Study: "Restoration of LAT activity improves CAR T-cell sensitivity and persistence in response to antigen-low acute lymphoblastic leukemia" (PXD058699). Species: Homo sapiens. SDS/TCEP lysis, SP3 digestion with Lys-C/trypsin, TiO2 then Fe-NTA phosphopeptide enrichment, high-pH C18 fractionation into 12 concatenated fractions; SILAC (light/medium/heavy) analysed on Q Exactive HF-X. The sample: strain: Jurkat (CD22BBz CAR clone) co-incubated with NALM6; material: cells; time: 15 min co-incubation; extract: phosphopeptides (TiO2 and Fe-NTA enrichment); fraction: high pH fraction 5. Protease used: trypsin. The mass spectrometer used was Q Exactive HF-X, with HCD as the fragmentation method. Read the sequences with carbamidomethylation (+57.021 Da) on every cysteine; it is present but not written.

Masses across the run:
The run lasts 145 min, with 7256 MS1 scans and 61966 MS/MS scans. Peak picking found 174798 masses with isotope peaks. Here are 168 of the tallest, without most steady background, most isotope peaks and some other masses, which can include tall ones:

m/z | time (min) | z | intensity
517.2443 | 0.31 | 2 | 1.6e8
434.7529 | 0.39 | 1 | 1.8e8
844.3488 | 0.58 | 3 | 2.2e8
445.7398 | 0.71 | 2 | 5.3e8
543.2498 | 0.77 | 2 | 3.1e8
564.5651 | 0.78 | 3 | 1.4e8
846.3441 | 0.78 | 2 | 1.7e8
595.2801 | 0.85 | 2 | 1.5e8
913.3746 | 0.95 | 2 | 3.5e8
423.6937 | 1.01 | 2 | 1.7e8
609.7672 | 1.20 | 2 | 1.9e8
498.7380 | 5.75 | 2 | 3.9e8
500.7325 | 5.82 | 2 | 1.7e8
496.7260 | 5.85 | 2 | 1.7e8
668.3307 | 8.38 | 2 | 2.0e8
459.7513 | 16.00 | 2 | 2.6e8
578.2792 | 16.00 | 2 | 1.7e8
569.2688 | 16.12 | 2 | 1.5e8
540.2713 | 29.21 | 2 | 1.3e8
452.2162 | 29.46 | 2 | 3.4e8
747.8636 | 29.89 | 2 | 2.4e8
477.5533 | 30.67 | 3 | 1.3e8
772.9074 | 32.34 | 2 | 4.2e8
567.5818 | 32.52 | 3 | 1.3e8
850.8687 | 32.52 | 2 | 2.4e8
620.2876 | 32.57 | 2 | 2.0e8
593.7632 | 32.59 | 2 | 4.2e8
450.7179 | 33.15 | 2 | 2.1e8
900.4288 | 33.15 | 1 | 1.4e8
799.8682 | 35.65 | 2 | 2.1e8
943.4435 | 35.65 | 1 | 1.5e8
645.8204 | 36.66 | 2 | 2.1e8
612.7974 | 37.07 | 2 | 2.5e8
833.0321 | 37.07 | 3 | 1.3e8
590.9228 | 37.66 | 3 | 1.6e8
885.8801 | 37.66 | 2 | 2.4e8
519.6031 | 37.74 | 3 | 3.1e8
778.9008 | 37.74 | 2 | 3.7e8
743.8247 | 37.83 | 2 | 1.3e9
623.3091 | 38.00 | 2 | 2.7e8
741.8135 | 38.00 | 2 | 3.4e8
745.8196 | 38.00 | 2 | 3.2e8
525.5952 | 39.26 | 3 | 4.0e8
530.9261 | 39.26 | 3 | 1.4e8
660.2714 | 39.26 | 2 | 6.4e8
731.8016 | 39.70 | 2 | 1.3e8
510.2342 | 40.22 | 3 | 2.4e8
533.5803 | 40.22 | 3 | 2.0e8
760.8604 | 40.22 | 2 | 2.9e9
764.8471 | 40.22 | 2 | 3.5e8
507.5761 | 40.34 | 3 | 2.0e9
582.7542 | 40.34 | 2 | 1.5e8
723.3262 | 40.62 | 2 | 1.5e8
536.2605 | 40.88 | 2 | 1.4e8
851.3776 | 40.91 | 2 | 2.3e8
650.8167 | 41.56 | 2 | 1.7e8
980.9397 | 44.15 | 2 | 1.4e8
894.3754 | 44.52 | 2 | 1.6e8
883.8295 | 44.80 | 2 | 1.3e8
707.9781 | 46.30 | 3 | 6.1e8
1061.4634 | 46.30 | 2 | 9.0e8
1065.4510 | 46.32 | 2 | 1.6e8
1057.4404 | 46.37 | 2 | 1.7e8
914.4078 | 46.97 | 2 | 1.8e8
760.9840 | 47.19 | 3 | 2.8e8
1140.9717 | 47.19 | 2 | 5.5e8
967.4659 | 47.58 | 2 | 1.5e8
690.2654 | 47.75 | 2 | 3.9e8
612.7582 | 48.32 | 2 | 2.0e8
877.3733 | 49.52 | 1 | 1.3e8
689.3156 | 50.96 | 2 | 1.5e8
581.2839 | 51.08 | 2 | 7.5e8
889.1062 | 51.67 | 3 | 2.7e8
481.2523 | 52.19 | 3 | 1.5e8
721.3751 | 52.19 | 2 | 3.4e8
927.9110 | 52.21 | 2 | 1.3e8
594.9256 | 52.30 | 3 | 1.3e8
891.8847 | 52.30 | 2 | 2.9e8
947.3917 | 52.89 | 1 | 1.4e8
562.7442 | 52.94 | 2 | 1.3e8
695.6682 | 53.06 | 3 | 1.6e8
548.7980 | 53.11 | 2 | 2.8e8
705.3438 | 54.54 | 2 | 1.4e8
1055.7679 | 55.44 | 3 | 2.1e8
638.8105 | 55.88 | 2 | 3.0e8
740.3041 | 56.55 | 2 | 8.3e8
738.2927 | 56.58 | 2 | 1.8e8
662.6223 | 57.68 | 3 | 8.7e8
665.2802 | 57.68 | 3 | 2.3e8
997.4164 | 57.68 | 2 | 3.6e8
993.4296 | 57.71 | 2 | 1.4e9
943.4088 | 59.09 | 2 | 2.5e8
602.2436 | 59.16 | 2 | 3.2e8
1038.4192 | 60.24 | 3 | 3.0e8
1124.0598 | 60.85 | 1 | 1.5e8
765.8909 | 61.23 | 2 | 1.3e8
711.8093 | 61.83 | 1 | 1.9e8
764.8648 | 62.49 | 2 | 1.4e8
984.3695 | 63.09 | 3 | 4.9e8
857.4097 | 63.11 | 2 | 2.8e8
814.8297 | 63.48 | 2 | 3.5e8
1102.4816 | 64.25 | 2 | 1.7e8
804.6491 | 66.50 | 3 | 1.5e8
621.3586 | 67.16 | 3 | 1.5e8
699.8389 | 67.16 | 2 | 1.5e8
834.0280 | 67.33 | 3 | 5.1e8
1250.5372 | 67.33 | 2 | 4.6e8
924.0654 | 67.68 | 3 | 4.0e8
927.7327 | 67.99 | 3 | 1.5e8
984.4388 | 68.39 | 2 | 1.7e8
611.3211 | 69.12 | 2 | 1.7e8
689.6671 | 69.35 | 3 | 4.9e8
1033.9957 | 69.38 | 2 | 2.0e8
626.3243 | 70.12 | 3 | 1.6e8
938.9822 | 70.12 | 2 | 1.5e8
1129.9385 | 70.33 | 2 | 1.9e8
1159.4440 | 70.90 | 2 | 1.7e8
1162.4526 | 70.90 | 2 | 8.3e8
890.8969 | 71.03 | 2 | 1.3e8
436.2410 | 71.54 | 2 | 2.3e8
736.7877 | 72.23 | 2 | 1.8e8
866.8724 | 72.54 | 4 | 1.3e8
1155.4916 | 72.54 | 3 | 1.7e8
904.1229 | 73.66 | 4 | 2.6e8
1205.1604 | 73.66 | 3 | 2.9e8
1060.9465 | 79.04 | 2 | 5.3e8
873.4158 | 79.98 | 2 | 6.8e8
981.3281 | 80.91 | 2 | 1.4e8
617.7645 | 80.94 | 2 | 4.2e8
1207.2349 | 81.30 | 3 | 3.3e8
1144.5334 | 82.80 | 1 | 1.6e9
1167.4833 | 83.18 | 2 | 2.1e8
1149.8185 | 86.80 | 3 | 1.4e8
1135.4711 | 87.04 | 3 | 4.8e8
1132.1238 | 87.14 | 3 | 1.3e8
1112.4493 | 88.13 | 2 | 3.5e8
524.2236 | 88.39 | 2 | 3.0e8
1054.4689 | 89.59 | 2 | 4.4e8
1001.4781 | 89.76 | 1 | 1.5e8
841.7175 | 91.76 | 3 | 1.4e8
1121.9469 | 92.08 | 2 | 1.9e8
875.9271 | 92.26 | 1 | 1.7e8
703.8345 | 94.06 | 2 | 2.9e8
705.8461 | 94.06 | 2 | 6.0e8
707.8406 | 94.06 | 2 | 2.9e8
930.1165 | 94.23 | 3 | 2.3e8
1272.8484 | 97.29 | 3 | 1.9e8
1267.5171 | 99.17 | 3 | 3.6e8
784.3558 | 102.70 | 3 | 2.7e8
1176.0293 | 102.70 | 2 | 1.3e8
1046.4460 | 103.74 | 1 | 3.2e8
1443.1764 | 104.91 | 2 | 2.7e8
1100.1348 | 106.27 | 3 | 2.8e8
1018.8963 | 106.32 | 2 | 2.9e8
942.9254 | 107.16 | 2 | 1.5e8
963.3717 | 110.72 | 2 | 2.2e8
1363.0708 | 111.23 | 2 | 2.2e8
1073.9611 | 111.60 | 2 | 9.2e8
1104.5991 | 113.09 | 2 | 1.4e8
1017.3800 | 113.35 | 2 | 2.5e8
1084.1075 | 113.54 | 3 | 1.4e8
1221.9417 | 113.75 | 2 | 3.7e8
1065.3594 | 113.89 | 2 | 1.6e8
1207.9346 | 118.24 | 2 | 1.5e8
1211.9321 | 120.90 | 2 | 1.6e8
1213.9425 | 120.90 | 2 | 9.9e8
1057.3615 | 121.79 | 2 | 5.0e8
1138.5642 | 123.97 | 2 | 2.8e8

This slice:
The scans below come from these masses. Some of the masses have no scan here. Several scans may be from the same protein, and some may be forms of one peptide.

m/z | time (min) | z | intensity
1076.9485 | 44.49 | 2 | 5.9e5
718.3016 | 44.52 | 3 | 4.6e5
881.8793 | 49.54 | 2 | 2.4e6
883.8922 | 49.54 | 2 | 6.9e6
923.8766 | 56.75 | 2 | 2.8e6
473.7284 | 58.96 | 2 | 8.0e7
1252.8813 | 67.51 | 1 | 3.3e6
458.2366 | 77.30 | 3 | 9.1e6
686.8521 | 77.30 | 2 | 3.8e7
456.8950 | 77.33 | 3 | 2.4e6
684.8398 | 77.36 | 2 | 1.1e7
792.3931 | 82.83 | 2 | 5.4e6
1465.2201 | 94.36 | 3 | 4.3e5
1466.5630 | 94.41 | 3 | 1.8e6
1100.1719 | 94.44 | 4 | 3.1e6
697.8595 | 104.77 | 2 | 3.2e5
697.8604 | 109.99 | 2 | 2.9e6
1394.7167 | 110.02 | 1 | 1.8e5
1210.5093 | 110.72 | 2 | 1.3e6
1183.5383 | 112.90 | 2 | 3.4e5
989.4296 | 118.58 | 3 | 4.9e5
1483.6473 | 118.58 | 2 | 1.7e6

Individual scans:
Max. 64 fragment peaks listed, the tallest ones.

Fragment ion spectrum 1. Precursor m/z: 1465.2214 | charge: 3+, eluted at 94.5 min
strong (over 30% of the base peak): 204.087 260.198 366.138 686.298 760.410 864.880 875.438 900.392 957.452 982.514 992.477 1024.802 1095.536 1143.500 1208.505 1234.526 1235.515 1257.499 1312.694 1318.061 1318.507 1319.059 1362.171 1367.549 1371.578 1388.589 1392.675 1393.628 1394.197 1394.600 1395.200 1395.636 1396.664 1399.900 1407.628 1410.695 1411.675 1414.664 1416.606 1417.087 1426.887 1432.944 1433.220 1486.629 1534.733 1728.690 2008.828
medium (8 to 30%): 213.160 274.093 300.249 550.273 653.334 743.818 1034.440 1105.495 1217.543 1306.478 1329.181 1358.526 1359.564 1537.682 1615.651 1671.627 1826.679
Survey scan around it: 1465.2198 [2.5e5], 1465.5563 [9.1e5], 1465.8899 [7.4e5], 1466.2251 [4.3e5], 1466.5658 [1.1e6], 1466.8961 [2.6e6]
Peak assignments:
y15++	900.392
y11	1371.578
y12	1486.629
y20++	1143.500
y7	875.438
y14++	864.880
y22-H3PO4++	1235.515
y10	1234.526
y6	760.410
b15-H3PO4	1728.690
y11++	686.298
y2	260.198
b9	1034.440
y28-H2O++	1671.627
y9	1105.495
y13	1615.651
y12++	743.818
b2	213.160
Peptide candidates:
1) LVSNDNEFDS(ph)DEDEHS(ph)DSGNDLALEDHEDDDEEELLK (confidence 0.60)
2) LVSNDNEFDS(ph)DEDEHSDS(ph)GNDLALEDHEDDDEEELLK (confidence 0.10)
3) LVSNDNEFDSDEDEHS(ph)DS(ph)GNDLALEDHEDDDEEELLK (confidence 0.10)
4) LVS(ph)NDNEFDS(ph)DEDEHSDSGNDLALEDHEDDDEEELLK (confidence 0.05)
Localization is not certain.
Source protein: Claspin (CLSPN, Q9HAW4)

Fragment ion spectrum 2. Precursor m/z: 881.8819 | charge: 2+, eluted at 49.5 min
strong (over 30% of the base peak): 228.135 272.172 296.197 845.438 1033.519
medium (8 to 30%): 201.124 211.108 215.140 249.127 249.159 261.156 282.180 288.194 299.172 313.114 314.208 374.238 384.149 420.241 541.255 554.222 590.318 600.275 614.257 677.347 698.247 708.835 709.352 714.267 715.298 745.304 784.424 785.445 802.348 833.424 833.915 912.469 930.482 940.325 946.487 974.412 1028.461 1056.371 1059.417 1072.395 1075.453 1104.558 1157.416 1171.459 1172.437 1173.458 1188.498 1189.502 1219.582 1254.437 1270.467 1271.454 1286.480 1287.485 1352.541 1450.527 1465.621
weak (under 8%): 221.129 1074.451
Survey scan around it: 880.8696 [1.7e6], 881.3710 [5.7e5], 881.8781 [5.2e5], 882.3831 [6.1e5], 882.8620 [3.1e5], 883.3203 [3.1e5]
Peak assignments:
y8	845.438
y10	1033.519
y11	1104.558
y9	946.487
b11	1173.458
y12	1219.582
y2	261.156
y6	677.347
y5	590.318
b2	249.127
y3	374.238
y14-H3PO4++	708.835
a2	221.129
Peptide candidates:
1) FTS(ph)QDASTPASSELNK (confidence 0.98)
Source protein: Claspin (CLSPN, Q9HAW4)

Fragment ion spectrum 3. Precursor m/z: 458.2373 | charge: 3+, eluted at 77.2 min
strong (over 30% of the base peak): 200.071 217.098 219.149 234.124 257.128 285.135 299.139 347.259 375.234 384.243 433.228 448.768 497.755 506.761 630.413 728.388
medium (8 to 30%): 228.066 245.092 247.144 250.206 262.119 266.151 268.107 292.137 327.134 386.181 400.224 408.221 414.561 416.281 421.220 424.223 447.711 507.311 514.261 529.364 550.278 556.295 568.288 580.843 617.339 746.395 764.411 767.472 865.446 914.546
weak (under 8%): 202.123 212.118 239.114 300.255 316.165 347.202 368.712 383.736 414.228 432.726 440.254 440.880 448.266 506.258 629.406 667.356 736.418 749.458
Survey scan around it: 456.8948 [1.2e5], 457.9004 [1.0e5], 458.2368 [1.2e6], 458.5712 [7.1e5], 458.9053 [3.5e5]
Peak assignments:
a2	234.124
internal FH	285.135
y6-H3PO4	630.413
y7-H3PO4++	384.243
y3	347.259
internal FV-CO	219.149
y6	728.388
y8++	506.761
y8-H2O++	497.755
y7++	433.228
y4-H3PO4	416.281
y7-H3PO4	767.472
y5-H3PO4	529.364
y7-H2O++	424.223
b2	262.119
y9-H3PO4++	507.311
y7	865.446
internal FHT	386.181
y9++	556.295
internal FV	247.144
b2-NH3	245.092
y8-H3PO4	914.546
y4	514.261
b7-H2O++	421.220
y10-H3PO4++	580.843
y2	250.206
internal HT	239.114
Peptide candidates:
1) NFVFHTLS(ph)PVK(+4) (confidence 0.99)
Source protein: Claspin (CLSPN, Q9HAW4)

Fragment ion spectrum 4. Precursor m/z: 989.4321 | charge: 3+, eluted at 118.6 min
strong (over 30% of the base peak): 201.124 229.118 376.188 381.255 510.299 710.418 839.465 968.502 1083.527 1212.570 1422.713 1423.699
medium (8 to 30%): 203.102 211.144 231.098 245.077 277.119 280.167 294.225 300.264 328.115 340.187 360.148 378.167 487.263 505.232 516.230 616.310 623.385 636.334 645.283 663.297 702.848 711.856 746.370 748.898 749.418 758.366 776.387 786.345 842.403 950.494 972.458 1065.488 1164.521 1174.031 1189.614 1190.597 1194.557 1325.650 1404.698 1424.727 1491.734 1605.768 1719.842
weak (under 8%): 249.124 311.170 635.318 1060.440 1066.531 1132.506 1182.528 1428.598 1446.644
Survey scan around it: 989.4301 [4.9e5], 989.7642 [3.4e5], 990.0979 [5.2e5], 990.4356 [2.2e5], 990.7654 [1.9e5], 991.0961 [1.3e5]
Peak assignments:
y9	1083.527
y10	1212.570
a2	201.124
b2	229.118
y12	1422.713
y6	710.418
y8	968.502
y3	381.255
y4	510.299
b3	376.188
y7	839.465
internal FE	277.119
y13-H3PO4	1491.734
y12++	711.856
y10-H2O	1194.557
b7-H2O	758.366
y5	623.385
y14-H3PO4	1605.768
b6-H2O	645.283
b6	663.297
b4	505.232
b7	776.387
y12-H2O	1404.698
y11	1325.650
y8-H2O	950.494
internal ED	245.077
internal FET	378.167
y2	294.225
internal PL	211.144
internal ET-CO	203.102
internal PLE	340.187
y12-H2O++	702.848
internal ET	231.098
y13-H2O++	786.345
y15-H3PO4	1719.842
y13-H3PO4++	746.370
internal FE-CO	249.124
Peptide candidates:
1) DLFETGLEDENNS(ph)PLEDEESLESIR(+6) (confidence 0.99)
Source protein: Claspin (CLSPN, Q9HAW4)

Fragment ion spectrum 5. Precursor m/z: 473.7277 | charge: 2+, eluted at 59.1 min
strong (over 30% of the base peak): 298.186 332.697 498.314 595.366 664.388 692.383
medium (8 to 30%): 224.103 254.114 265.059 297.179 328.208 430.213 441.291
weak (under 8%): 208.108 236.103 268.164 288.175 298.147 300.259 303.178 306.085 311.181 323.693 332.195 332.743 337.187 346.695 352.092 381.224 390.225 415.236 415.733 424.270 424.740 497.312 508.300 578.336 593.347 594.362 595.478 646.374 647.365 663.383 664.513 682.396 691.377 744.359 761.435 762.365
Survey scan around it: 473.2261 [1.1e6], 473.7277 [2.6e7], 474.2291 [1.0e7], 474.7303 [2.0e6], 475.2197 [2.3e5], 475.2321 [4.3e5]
Peak assignments:
y5	595.366
y6-H3PO4++	332.697
y6-H3PO4	664.388
y5++	298.186
y4	498.314
y3	441.291
y7++	430.213
b3-H3PO4	254.114
y2	328.208
internal PS(ph)	265.059
y7-H3PO4++	381.224
b3	352.092
y5-NH3	578.336
y7-H3PO4	761.435
y2-NH3	311.181
y6	762.365
y6-H2O	744.359
parent-H3PO4++	424.740
internal PGL	268.164
y3-NH3	424.270
internal PGLF	415.236
Peptide candidates:
1) SPS(ph)PGLFR(+6) (confidence 0.99)
Source protein: Claspin (CLSPN, Q9HAW4)

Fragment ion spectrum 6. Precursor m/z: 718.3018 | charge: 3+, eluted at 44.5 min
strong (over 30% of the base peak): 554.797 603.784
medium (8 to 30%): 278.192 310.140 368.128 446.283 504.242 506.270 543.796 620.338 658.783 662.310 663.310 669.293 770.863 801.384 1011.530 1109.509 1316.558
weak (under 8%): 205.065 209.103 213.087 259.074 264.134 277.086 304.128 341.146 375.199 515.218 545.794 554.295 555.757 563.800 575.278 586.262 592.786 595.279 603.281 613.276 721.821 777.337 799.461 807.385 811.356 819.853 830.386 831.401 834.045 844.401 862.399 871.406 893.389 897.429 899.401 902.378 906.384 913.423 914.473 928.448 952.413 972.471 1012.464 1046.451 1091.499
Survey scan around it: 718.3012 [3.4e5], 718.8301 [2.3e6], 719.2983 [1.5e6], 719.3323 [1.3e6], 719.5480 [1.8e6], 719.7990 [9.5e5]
Peak assignments:
y17+++	669.293
b3	368.128
y14-H3PO4++	770.863
y9-H3PO4	952.413
b2	205.065
y14++	819.853
y15-H3PO4++	844.401
y15++	893.389
b3-CH4SO	304.128
y14-NH3++	811.356
Peptide candidates:
1) M(ox)GYFPTEEK(+4)SETDENS(ph)GK(+4) (confidence 0.25)
2) M(ox)GYFPTEEK(+4)SET(ph)DENSGK(+4) (confidence 0.20)
3) M(ox)GYFPTEEK(+4)S(ph)ETDENSGK(+4) (confidence 0.15)
Localization is not certain.
Source protein: Claspin (CLSPN, Q9HAW4), if the peptide is right

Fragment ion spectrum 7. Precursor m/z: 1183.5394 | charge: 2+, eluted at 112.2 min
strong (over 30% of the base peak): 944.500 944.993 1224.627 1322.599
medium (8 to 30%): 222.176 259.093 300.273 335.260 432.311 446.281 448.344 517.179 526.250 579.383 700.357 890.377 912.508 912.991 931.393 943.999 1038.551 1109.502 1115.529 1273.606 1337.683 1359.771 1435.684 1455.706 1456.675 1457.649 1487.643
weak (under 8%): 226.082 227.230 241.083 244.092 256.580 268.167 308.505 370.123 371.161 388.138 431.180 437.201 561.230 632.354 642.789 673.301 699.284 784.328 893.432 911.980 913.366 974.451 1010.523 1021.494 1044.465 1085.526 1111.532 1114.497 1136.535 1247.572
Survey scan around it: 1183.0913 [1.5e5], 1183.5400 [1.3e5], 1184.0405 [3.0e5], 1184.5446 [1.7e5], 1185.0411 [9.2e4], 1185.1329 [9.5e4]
Peak assignments:
y11	1322.599
y11-H3PO4	1224.627
y3	335.260
b8	931.393
y2	222.176
y4	448.344
y5	579.383
y12	1435.684
y9-H3PO4	1038.551
y12-H3PO4	1337.683
b5-H2O	526.250
internal EEEE	517.179
y10-H2O	1247.572
internal TAEE	431.180
b8-H2O	913.366
b7-H2O	784.328
internal EEE-H2O	370.123
b9	1044.465
internal EEE	388.138
y8	1021.494
y9	1136.535
b6	673.301
b3-H2O	268.167
Peptide candidates:
1) ITAEEEEEIGEDS(ph)QFMILAK(+4) (confidence 0.90)
Source protein: Claspin (CLSPN, Q9HAW4)

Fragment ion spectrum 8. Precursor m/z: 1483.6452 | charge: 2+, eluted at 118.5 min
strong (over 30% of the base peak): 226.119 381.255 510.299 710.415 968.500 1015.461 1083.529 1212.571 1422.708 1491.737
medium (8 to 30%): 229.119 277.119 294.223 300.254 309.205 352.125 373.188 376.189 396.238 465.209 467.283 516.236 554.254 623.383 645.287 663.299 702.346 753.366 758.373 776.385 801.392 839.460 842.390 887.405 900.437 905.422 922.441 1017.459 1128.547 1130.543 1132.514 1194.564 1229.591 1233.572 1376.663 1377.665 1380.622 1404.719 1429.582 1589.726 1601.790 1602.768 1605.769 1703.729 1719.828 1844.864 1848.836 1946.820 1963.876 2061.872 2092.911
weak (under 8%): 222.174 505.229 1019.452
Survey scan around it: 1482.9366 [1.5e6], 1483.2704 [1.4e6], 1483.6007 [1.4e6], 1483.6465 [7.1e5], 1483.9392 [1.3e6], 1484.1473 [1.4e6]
The same neutral mass as scan 4, in a different charge state and at about the same time. The peaks in common include scan 4's y4, y5, y6, y7, y8, y9, y10 and y12.
Peak assignments:
y12	1422.708
y9	1083.529
y3	381.255
y10	1212.571
y6	710.415
y8	968.500
y4	510.299
y13-H3PO4	1491.737
y7	839.460
y14-H3PO4	1605.769
y5	623.383
y17-H3PO4	1963.876
b6-H2O	645.287
b6	663.299
y15-H3PO4	1719.828
b7	776.385
y17	2061.872
b2	229.119
b7-H2O	758.373
y18-H3PO4	2092.911
b3	376.189
internal FE	277.119
y10-H2O	1194.564
y2	294.223
b8	905.422
y16	1946.820
b4	505.229
Peptide candidates:
1) DLFETGLEDENNS(ph)PLEDEESLESIR(+6) (confidence 0.99)
Source protein: Claspin (CLSPN, Q9HAW4)

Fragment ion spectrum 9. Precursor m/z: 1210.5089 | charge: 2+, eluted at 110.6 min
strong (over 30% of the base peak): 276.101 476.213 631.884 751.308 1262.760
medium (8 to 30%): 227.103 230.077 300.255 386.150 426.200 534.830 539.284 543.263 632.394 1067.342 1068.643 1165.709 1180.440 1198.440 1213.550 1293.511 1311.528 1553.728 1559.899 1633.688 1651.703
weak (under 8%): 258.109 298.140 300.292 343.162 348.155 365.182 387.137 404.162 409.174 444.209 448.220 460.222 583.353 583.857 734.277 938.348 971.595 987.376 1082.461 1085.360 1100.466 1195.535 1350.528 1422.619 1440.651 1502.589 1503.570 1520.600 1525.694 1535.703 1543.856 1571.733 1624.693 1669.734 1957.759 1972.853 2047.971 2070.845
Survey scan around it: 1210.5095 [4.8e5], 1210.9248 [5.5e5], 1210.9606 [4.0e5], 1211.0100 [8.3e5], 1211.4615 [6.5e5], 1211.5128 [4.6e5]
Peak assignments:
y2	276.101
internal PSYQ	476.213
y6	751.308
b11	1311.528
b11-H2O	1293.511
b15-H2O	1651.703
y3-H2O	386.150
b10-H2O	1180.440
b11-H3PO4	1213.550
b9-H2O	1067.342
b10	1198.440
b9	1085.360
b15-H3PO4	1571.733
b10-H3PO4	1100.466
y3-NH3	387.137
y3	404.162
y6-NH3	734.277
b9-H3PO4	987.376
internal PSY	348.155
b12-H2O	1350.528
Peptide candidates:
1) ESSHNSS(ph)FELIGSTIPSYQPC (confidence 0.35)
2) ESSHNS(ph)SFELIGSTIPSYQPC (confidence 0.30)
3) ESS(ph)HNSSFELIGSTIPSYQPC (confidence 0.10)
4) ES(ph)SHNSSFELIGSTIPSYQPC (confidence 0.10)
Localization is not certain.
Source protein: Claspin (CLSPN, Q9HAW4)

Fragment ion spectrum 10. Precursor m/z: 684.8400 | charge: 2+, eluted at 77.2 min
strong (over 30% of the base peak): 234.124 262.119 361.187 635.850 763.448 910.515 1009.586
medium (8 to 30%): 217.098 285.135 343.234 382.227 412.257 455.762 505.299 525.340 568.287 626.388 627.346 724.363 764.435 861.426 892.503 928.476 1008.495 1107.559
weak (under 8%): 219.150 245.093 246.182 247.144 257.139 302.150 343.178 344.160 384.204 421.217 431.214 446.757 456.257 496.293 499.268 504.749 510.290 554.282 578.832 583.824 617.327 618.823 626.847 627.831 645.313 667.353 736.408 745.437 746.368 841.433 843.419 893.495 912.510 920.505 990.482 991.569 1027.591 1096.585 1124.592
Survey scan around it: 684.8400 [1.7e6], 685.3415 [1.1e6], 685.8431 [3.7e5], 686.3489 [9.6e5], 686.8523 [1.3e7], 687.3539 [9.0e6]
Relative to scan 3, this peptide measures about 4.02 Da lighter. The peaks in common include that scan's b2. Shifted by that mass, divided by the ion's charge: that scan's y2 to 246.182, y3 to 343.234, y6 to 724.363, y7 to 861.426, y7++ to 431.214.
Peak assignments:
a2	234.124
b2	262.119
y8-H3PO4	910.515
b3	361.187
y9-H3PO4	1009.586
y7-H3PO4	763.448
parent-H3PO4++	635.850
y6-H3PO4	626.388
y8	1008.495
y3	343.234
b8-H3PO4	928.476
y9-H3PO4++	505.299
y5-H3PO4	525.340
y7	861.426
y9	1107.559
y4-H3PO4	412.257
y8-H3PO4++	455.762
y6	724.363
y7-H3PO4++	382.227
internal FH	285.135
b6	746.368
y10-H3PO4++	578.832
b5	645.313
b10-H3PO4	1124.592
b3-NH3	344.160
y9++	554.282
y7++	431.214
b3-H2O	343.178
internal FV-CO	219.150
b2-NH3	245.093
b7-H2O++	421.217
y8++	504.749
y8-H2O	990.482
y7-H2O	843.419
y2	246.182
internal FH-CO	257.139
internal FV	247.144
internal FHTL	499.268
internal VFH	384.204
b7-H2O	841.433
Peptide candidates:
1) NFVFHTLS(ph)PVK (confidence 0.99)
Source protein: Claspin (CLSPN, Q9HAW4)

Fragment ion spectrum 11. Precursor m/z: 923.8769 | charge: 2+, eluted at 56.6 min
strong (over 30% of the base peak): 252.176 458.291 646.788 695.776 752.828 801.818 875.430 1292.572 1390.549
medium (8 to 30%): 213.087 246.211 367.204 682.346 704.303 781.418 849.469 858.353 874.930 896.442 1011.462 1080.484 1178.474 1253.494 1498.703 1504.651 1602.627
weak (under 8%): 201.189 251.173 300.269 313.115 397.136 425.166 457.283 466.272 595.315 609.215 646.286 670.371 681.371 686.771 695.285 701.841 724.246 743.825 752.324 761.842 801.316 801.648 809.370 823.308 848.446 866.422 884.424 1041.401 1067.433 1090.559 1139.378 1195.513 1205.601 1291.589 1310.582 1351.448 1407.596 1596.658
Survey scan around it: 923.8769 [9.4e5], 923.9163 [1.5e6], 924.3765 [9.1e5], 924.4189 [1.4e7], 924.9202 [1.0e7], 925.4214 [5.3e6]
Peak assignments:
y8	849.469
y11-H3PO4	1090.559
y6	681.371
y12-H3PO4	1205.601
Peptide candidates:
1) FT(ph)SQDAS(ph)TPASSELNK(+4) (confidence 0.20)
2) FTS(ph)QDAS(ph)TPASSELNK(+4) (confidence 0.20)
3) FT(ph)SQDAST(ph)PASSELNK(+4) (confidence 0.15)
4) FTS(ph)QDAST(ph)PASSELNK(+4) (confidence 0.15)
Localization is not certain.
Source protein: Claspin (CLSPN, Q9HAW4), if the peptide is right

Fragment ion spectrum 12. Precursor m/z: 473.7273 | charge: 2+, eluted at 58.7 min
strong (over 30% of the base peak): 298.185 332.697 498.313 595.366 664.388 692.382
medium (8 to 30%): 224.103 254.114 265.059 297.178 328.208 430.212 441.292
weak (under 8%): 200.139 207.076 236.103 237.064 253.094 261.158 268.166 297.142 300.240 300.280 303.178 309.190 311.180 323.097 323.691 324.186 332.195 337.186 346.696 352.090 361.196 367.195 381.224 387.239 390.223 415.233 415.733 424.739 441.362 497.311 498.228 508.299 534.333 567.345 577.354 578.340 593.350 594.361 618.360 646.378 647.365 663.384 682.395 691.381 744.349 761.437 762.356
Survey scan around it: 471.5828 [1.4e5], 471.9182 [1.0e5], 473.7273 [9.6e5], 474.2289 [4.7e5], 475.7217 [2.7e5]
The same precursor as scan 5 and at about the same time. Recurring here: that scan's b3, y2, y3, y4, y5, y5++, y6 and y7++.
Peak assignments:
y5	595.366
y6-H3PO4++	332.697
y6-H3PO4	664.388
y4	498.313
y5++	298.185
y3	441.292
y7++	430.212
b3-H3PO4	254.114
y2	328.208
internal PS(ph)	265.059
y7-H3PO4++	381.224
y6	762.356
b3	352.090
y5-NH3	578.340
y7-H3PO4	761.437
y2-NH3	311.180
internal PGL	268.166
internal PGLF	415.233
parent-H3PO4++	424.739
y6-H2O	744.349
internal PS(ph)-CO	237.064
internal LF	261.158
Peptide candidates:
1) SPS(ph)PGLFR(+6) (confidence 0.99)
Source protein: Claspin (CLSPN, Q9HAW4)

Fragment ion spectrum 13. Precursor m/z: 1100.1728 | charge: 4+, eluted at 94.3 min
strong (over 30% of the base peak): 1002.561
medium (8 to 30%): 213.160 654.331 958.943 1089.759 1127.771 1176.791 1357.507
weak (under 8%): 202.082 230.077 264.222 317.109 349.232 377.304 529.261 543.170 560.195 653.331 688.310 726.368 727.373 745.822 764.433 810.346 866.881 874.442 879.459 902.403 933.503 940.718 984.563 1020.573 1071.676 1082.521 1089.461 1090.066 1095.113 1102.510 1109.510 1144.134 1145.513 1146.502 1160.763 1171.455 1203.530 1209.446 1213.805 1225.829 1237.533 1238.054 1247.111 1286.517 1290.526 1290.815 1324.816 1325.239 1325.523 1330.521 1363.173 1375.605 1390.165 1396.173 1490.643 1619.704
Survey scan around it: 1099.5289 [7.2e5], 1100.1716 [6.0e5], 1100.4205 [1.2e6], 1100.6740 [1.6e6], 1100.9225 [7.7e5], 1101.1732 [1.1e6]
Peak assignments:
b2	213.160
y16++	958.943
y20++	1145.513
y15++	902.403
internal SND	317.109
y2	264.222
y11++	688.310
y14++	866.881
y22-H3PO4++	1237.533
y9	1109.510
y12	1490.643
y12++	745.822
y11	1375.605
y13	1619.704
y7	879.459
y3	377.304
y22++	1286.517
y6	764.433
y13++	810.346
y30+++	1209.446
b5	529.261
Peptide candidates:
1) LVSNDNEFDS(ph)DEDEHS(ph)DSGNDLALEDHEDDDEEELLK(+4) (confidence 0.70)
2) LVSNDNEFDS(ph)DEDEHSDS(ph)GNDLALEDHEDDDEEELLK(+4) (confidence 0.15)
Localization is not certain.
Source protein: Claspin (CLSPN, Q9HAW4)

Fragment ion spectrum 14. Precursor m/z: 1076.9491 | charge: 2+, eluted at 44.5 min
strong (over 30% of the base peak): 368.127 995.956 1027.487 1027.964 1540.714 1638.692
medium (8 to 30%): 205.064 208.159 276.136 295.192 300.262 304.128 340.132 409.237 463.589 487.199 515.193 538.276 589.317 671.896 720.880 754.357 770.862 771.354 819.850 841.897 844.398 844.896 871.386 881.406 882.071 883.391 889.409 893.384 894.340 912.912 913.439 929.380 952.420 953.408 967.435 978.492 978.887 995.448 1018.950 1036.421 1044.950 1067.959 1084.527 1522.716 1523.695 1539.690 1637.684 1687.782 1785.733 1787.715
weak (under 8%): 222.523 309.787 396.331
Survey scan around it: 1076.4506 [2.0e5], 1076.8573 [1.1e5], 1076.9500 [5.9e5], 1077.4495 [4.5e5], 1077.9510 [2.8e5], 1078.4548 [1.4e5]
Peak assignments:
parent-H3PO4++	1027.964
b3	368.127
y14-H3PO4	1540.714
y14	1638.692
y9-H3PO4	952.420
y14++	819.850
y14-H3PO4++	770.862
a3	340.132
b4	515.193
b2	205.064
y5	538.276
parent-CH4SO++	1044.950
a4	487.199
y15++	893.384
y3	295.192
y8	883.391
y2	208.159
y4	409.237
y15-H3PO4	1687.782
b3-CH4SO	304.128
y10-H3PO4	1084.527
y15-H3PO4++ isotope	844.896
y7	754.357
y15-H3PO4++	844.398
Peptide candidates:
1) M(ox)GYFPTEEK(+4)S(ph)ETDENSGK(+4) (confidence 0.98)
Source protein: Claspin (CLSPN, Q9HAW4)

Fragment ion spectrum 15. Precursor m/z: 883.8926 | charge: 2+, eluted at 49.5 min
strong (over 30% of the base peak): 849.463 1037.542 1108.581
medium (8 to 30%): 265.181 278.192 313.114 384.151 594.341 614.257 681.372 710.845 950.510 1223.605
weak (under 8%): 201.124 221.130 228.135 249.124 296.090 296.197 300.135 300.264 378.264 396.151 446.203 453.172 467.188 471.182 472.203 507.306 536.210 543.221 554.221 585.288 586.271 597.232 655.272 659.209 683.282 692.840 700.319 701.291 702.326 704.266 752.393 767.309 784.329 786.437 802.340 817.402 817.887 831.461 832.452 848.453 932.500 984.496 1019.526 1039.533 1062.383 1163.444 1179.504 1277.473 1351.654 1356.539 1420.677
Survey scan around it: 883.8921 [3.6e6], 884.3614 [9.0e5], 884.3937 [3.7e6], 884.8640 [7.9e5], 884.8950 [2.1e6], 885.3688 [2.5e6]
Compared with scan 2, the neutral mass is about 4.02 Da heavier. Recurring here: that scan's b2. Moved by the same mass: scan 2's y2 to 265.181, y3 to 378.264, y5 to 594.341, y6 to 681.372, y8 to 849.463.
Peak assignments:
y8	849.463
y10	1037.542
y11	1108.581
y9	950.510
y12	1223.605
y6	681.372
y2	265.181
y5	594.341
y14-H3PO4++	710.845
a2	221.130
y3	378.264
b2	249.124
b5	659.209
y4	507.306
b4-H3PO4	446.203
internal PASSEL	585.288
y14-H3PO4	1420.677
internal PASSE	472.203
y13	1351.654
y9-H2O	932.500
y10-H2O	1019.526
internal LN	228.135
Peptide candidates:
1) FTS(ph)QDASTPASSELNK(+4) (confidence 0.99)
Source protein: Claspin (CLSPN, Q9HAW4)

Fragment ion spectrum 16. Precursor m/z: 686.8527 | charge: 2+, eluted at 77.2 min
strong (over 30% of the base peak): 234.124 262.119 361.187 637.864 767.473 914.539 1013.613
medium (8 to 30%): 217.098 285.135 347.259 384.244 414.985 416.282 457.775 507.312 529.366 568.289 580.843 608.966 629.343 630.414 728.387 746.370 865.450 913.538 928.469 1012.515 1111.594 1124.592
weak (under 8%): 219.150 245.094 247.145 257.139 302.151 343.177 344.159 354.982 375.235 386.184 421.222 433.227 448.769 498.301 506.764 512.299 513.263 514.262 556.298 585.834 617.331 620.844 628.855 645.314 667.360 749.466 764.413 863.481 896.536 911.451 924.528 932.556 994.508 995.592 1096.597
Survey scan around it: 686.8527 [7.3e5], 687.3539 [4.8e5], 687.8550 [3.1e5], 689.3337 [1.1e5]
The same neutral mass as scan 3, at another charge and at about the same time. The peaks in common include that scan's b2, y3, y4, y6, y7, y7++, y8++ and y9++.
Peak assignments:
a2	234.124
b2	262.119
y8-H3PO4	914.539
b3	361.187
y7-H3PO4	767.473
y9-H3PO4	1013.613
parent-H3PO4++	637.864
y8	1012.515
y6-H3PO4	630.414
y3	347.259
b8-H3PO4	928.469
y7	865.450
y5-H3PO4	529.366
y9	1111.594
y4-H3PO4	416.282
y6	728.387
y7-H3PO4++	384.244
y9-H3PO4++	507.312
y8-H3PO4++	457.775
internal FH	285.135
b10-H3PO4	1124.592
y10-H3PO4++	580.843
b6	746.370
b3-NH3	344.159
internal FV-CO	219.150
y7++	433.227
b5	645.314
b7-H2O++	421.222
b2-NH3	245.094
b3-H2O	343.177
y4	514.262
y8-H2O	994.508
internal FV	247.145
internal FHT	386.184
y8++	506.764
b9-H3PO4++	513.263
y9++	556.298
internal FH-CO	257.139
Peptide candidates:
1) NFVFHTLS(ph)PVK(+4) (confidence 0.98)
Source protein: Claspin (CLSPN, Q9HAW4)

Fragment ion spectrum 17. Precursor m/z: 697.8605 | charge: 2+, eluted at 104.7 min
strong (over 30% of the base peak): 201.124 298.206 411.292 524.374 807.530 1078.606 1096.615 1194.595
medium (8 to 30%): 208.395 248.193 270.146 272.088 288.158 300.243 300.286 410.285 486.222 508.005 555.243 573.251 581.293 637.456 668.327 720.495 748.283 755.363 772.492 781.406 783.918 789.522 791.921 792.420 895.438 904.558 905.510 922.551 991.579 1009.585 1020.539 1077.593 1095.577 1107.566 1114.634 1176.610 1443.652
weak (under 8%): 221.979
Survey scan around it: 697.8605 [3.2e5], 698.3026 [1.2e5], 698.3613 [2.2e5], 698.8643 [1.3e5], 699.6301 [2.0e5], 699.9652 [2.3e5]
Peak assignments:
b2	201.124
y10	1194.595
y3	411.292
y10-H3PO4	1096.615
y2	298.206
y4	524.374
y7-H3PO4	807.530
y5	637.456
y9	1107.566
y6-H3PO4	720.495
y7	905.510
y9-H3PO4	1009.585
y8	1020.539
b3	288.158
y8-H3PO4	922.551
b3-H2O	270.146
Peptide candidates:
1) SLSSDST(ph)LLLFK(+4) (confidence 0.60)
2) SLSSDS(ph)TLLLFK(+4) (confidence 0.35)
Localization is not certain.
Source protein: Claspin (CLSPN, Q9HAW4)

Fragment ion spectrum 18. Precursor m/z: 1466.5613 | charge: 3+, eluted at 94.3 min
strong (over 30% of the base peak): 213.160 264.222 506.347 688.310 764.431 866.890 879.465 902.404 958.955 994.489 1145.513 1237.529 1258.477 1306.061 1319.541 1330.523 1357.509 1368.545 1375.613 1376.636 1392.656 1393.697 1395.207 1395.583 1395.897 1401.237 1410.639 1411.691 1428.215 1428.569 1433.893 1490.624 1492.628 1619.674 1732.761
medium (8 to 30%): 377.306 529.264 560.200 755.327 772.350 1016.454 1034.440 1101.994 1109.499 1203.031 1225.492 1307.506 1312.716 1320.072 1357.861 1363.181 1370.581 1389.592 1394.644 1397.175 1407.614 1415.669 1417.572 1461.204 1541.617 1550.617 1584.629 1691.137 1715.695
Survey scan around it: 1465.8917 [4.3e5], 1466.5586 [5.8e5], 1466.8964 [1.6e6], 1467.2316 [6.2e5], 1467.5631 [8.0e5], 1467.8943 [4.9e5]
Peak assignments:
parent-H3PO4+++	1433.893
y20++	1145.513
y15++	902.404
y11	1375.613
y16++	958.955
y12	1490.624
y13	1619.674
y6	764.431
b2	213.160
y7	879.465
y8	994.489
y14++	866.890
y14	1732.761
y2	264.222
y4	506.347
y11++	688.310
y23-H3PO4++	1306.061
y22-H3PO4++	1237.529
y26-H3PO4++	1492.628
b9	1034.440
y19++	1101.994
b5	529.264
y3	377.306
y9	1109.499
b7-NH3	755.327
y26++	1541.617
y21++	1203.031
y29-H3PO4++	1691.137
y17++	1016.454
y24-H3PO4++	1370.581
b7	772.350
Peptide candidates:
1) LVSNDNEFDS(ph)DEDEHS(ph)DSGNDLALEDHEDDDEEELLK(+4) (confidence 0.85)
2) LVSNDNEFDS(ph)DEDEHSDS(ph)GNDLALEDHEDDDEEELLK(+4) (confidence 0.15)
Localization is not certain.
Source protein: Claspin (CLSPN, Q9HAW4)

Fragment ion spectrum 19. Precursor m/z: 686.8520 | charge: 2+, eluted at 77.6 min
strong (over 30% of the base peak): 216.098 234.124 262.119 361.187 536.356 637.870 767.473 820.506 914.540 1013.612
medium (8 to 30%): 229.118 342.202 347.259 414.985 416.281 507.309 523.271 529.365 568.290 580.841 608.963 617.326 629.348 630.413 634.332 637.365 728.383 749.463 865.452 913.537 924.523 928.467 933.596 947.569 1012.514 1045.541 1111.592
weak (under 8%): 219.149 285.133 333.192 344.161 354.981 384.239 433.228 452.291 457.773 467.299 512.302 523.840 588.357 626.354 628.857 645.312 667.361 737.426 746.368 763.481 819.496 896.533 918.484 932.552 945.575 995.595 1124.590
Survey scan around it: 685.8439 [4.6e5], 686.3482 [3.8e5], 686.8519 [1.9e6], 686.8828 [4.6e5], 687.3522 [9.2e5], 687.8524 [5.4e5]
Same neutral mass as scan 3, at another charge and at about the same time. The peaks in common include scan 3's b2, y3, y6, y7 and y7++.
Peak assignments:
a2	234.124
b2	262.119
y8-H3PO4	914.540
b3	361.187
y9-H3PO4	1013.612
parent-H3PO4++	637.870
y7-H3PO4	767.473
y8	1012.514
y6-H3PO4	630.413
y3	347.259
b8-H3PO4	928.467
y7	865.452
y4-H3PO4	416.281
y9-H3PO4++	507.309
y6	728.383
y5-H3PO4	529.365
y9	1111.592
y10-H3PO4++	580.841
y8-H3PO4++	457.773
y7-H3PO4++	384.239
b3-NH3	344.161
b10-H3PO4	1124.590
b5	645.312
y7++	433.228
a3	333.192
internal FH	285.133
b6	746.368
Peptide candidates:
1) NFVFHTLS(ph)PVK(+4) (confidence 0.95)
Source protein: Claspin (CLSPN, Q9HAW4)

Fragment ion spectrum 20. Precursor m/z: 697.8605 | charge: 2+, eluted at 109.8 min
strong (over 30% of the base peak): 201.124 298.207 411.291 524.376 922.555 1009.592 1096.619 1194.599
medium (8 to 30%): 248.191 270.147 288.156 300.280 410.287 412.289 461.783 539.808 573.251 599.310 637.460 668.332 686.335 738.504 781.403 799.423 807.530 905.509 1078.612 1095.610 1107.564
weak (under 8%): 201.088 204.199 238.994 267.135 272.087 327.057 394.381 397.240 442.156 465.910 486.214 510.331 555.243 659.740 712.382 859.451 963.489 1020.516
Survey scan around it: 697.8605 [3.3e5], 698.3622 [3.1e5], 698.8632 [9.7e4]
Peak assignments:
y10-H3PO4	1096.619
b2	201.124
y2	298.207
y3	411.291
y8-H3PO4	922.555
y10	1194.599
y9-H3PO4	1009.592
y4	524.376
y7-H3PO4	807.530
y9	1107.564
y6	738.504
y5	637.460
y7	905.509
b3	288.156
b3-H2O	270.147
y8-H3PO4++	461.783
Peptide candidates:
1) SLSSDS(ph)TLLLFK(+4) (confidence 0.99)
Source protein: Claspin (CLSPN, Q9HAW4)

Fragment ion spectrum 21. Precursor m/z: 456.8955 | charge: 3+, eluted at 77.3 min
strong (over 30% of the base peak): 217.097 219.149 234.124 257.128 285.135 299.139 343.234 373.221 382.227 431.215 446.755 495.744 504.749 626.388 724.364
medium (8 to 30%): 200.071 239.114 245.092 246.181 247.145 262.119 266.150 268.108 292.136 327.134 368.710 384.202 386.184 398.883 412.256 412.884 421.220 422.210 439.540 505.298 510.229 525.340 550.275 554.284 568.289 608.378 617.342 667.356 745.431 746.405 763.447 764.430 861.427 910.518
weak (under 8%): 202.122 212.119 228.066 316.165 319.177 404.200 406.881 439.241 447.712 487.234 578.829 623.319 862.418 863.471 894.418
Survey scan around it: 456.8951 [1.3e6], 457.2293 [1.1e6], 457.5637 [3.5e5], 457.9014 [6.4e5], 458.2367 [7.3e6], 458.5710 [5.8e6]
Same neutral mass as scan 10, in a different charge state and at about the same time. Recurring here: scan 10's b2, y2, y3, y6, y7, y7++, y8++ and y9++.
Peak assignments:
a2	234.124
internal FH	285.135
y6-H3PO4	626.388
y7-H3PO4++	382.227
y3	343.234
internal FV-CO	219.149
y7++	431.215
y6	724.364
y8++	504.749
y8-H2O++	495.744
y7-H3PO4	763.447
y5-H3PO4	525.340
y4-H3PO4	412.256
y7-H2O++	422.210
internal VFH	384.202
y9-H3PO4++	505.298
b2	262.119
y8-H3PO4	910.518
internal FV	247.145
b7-H2O++	421.220
y7	861.427
y4	510.229
y9++	554.284
b2-NH3	245.092
internal HT	239.114
y2	246.181
internal FHT	386.184
y10-H3PO4++	578.829
y5	623.319
Peptide candidates:
1) NFVFHTLS(ph)PVK (confidence 0.99)
Source protein: Claspin (CLSPN, Q9HAW4)

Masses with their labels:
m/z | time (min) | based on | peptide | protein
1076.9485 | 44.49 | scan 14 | M(ox)GYFPTEEK(+4)S(ph)ETDENSGK(+4) | CLSPN
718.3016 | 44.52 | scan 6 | M(ox)GYFPTEEK(+4)SETDENS(ph)GK(+4) (only a guess) | CLSPN, if the peptide is right
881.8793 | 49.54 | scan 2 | FTS(ph)QDASTPASSELNK | CLSPN
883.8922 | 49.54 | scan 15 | FTS(ph)QDASTPASSELNK(+4) | CLSPN
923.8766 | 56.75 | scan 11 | FT(ph)SQDAS(ph)TPASSELNK(+4) (only a guess) | CLSPN, if the peptide is right
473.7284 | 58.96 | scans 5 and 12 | SPS(ph)PGLFR(+6) | CLSPN
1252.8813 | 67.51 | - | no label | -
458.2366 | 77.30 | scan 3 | NFVFHTLS(ph)PVK(+4) | CLSPN
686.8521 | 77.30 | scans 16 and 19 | NFVFHTLS(ph)PVK(+4) | CLSPN
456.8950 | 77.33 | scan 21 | NFVFHTLS(ph)PVK | CLSPN
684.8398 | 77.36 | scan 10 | NFVFHTLS(ph)PVK | CLSPN
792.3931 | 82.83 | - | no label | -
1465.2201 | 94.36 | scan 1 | LVSNDNEFDS(ph)DEDEHS(ph)DSGNDLALEDHEDDDEEELLK (site uncertain) | CLSPN
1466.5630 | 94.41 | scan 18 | LVSNDNEFDS(ph)DEDEHS(ph)DSGNDLALEDHEDDDEEELLK(+4) (site uncertain) | CLSPN
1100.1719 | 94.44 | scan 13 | LVSNDNEFDS(ph)DEDEHS(ph)DSGNDLALEDHEDDDEEELLK(+4) (site uncertain) | CLSPN
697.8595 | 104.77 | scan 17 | SLSSDST(ph)LLLFK(+4) (site uncertain) | CLSPN
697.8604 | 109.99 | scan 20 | SLSSDS(ph)TLLLFK(+4) | CLSPN
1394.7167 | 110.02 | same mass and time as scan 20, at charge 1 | SLSSDS(ph)TLLLFK(+4) | CLSPN
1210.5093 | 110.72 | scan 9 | ESSHNSS(ph)FELIGSTIPSYQPC (site uncertain) | CLSPN
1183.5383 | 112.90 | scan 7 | ITAEEEEEIGEDS(ph)QFMILAK(+4) | CLSPN
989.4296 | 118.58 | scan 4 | DLFETGLEDENNS(ph)PLEDEESLESIR(+6) | CLSPN
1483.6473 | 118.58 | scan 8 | DLFETGLEDENNS(ph)PLEDEESLESIR(+6) | CLSPN

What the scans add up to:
- Scans 1, 2, 3, 4, 5, 7, 8, 9, 10, 12, 13, 14, 15, 16, 17, 18, 19, 20 and 21: 9 peptides of Claspin (CLSPN, Q9HAW4). These scans cover residues 213-237, 718-729, 735-752, 769-789, 808-815, 948-963, 1003-1039, 1192-1211 and 1282-1292 of its 1339 residues. Scans 6 and 11 may belong here too.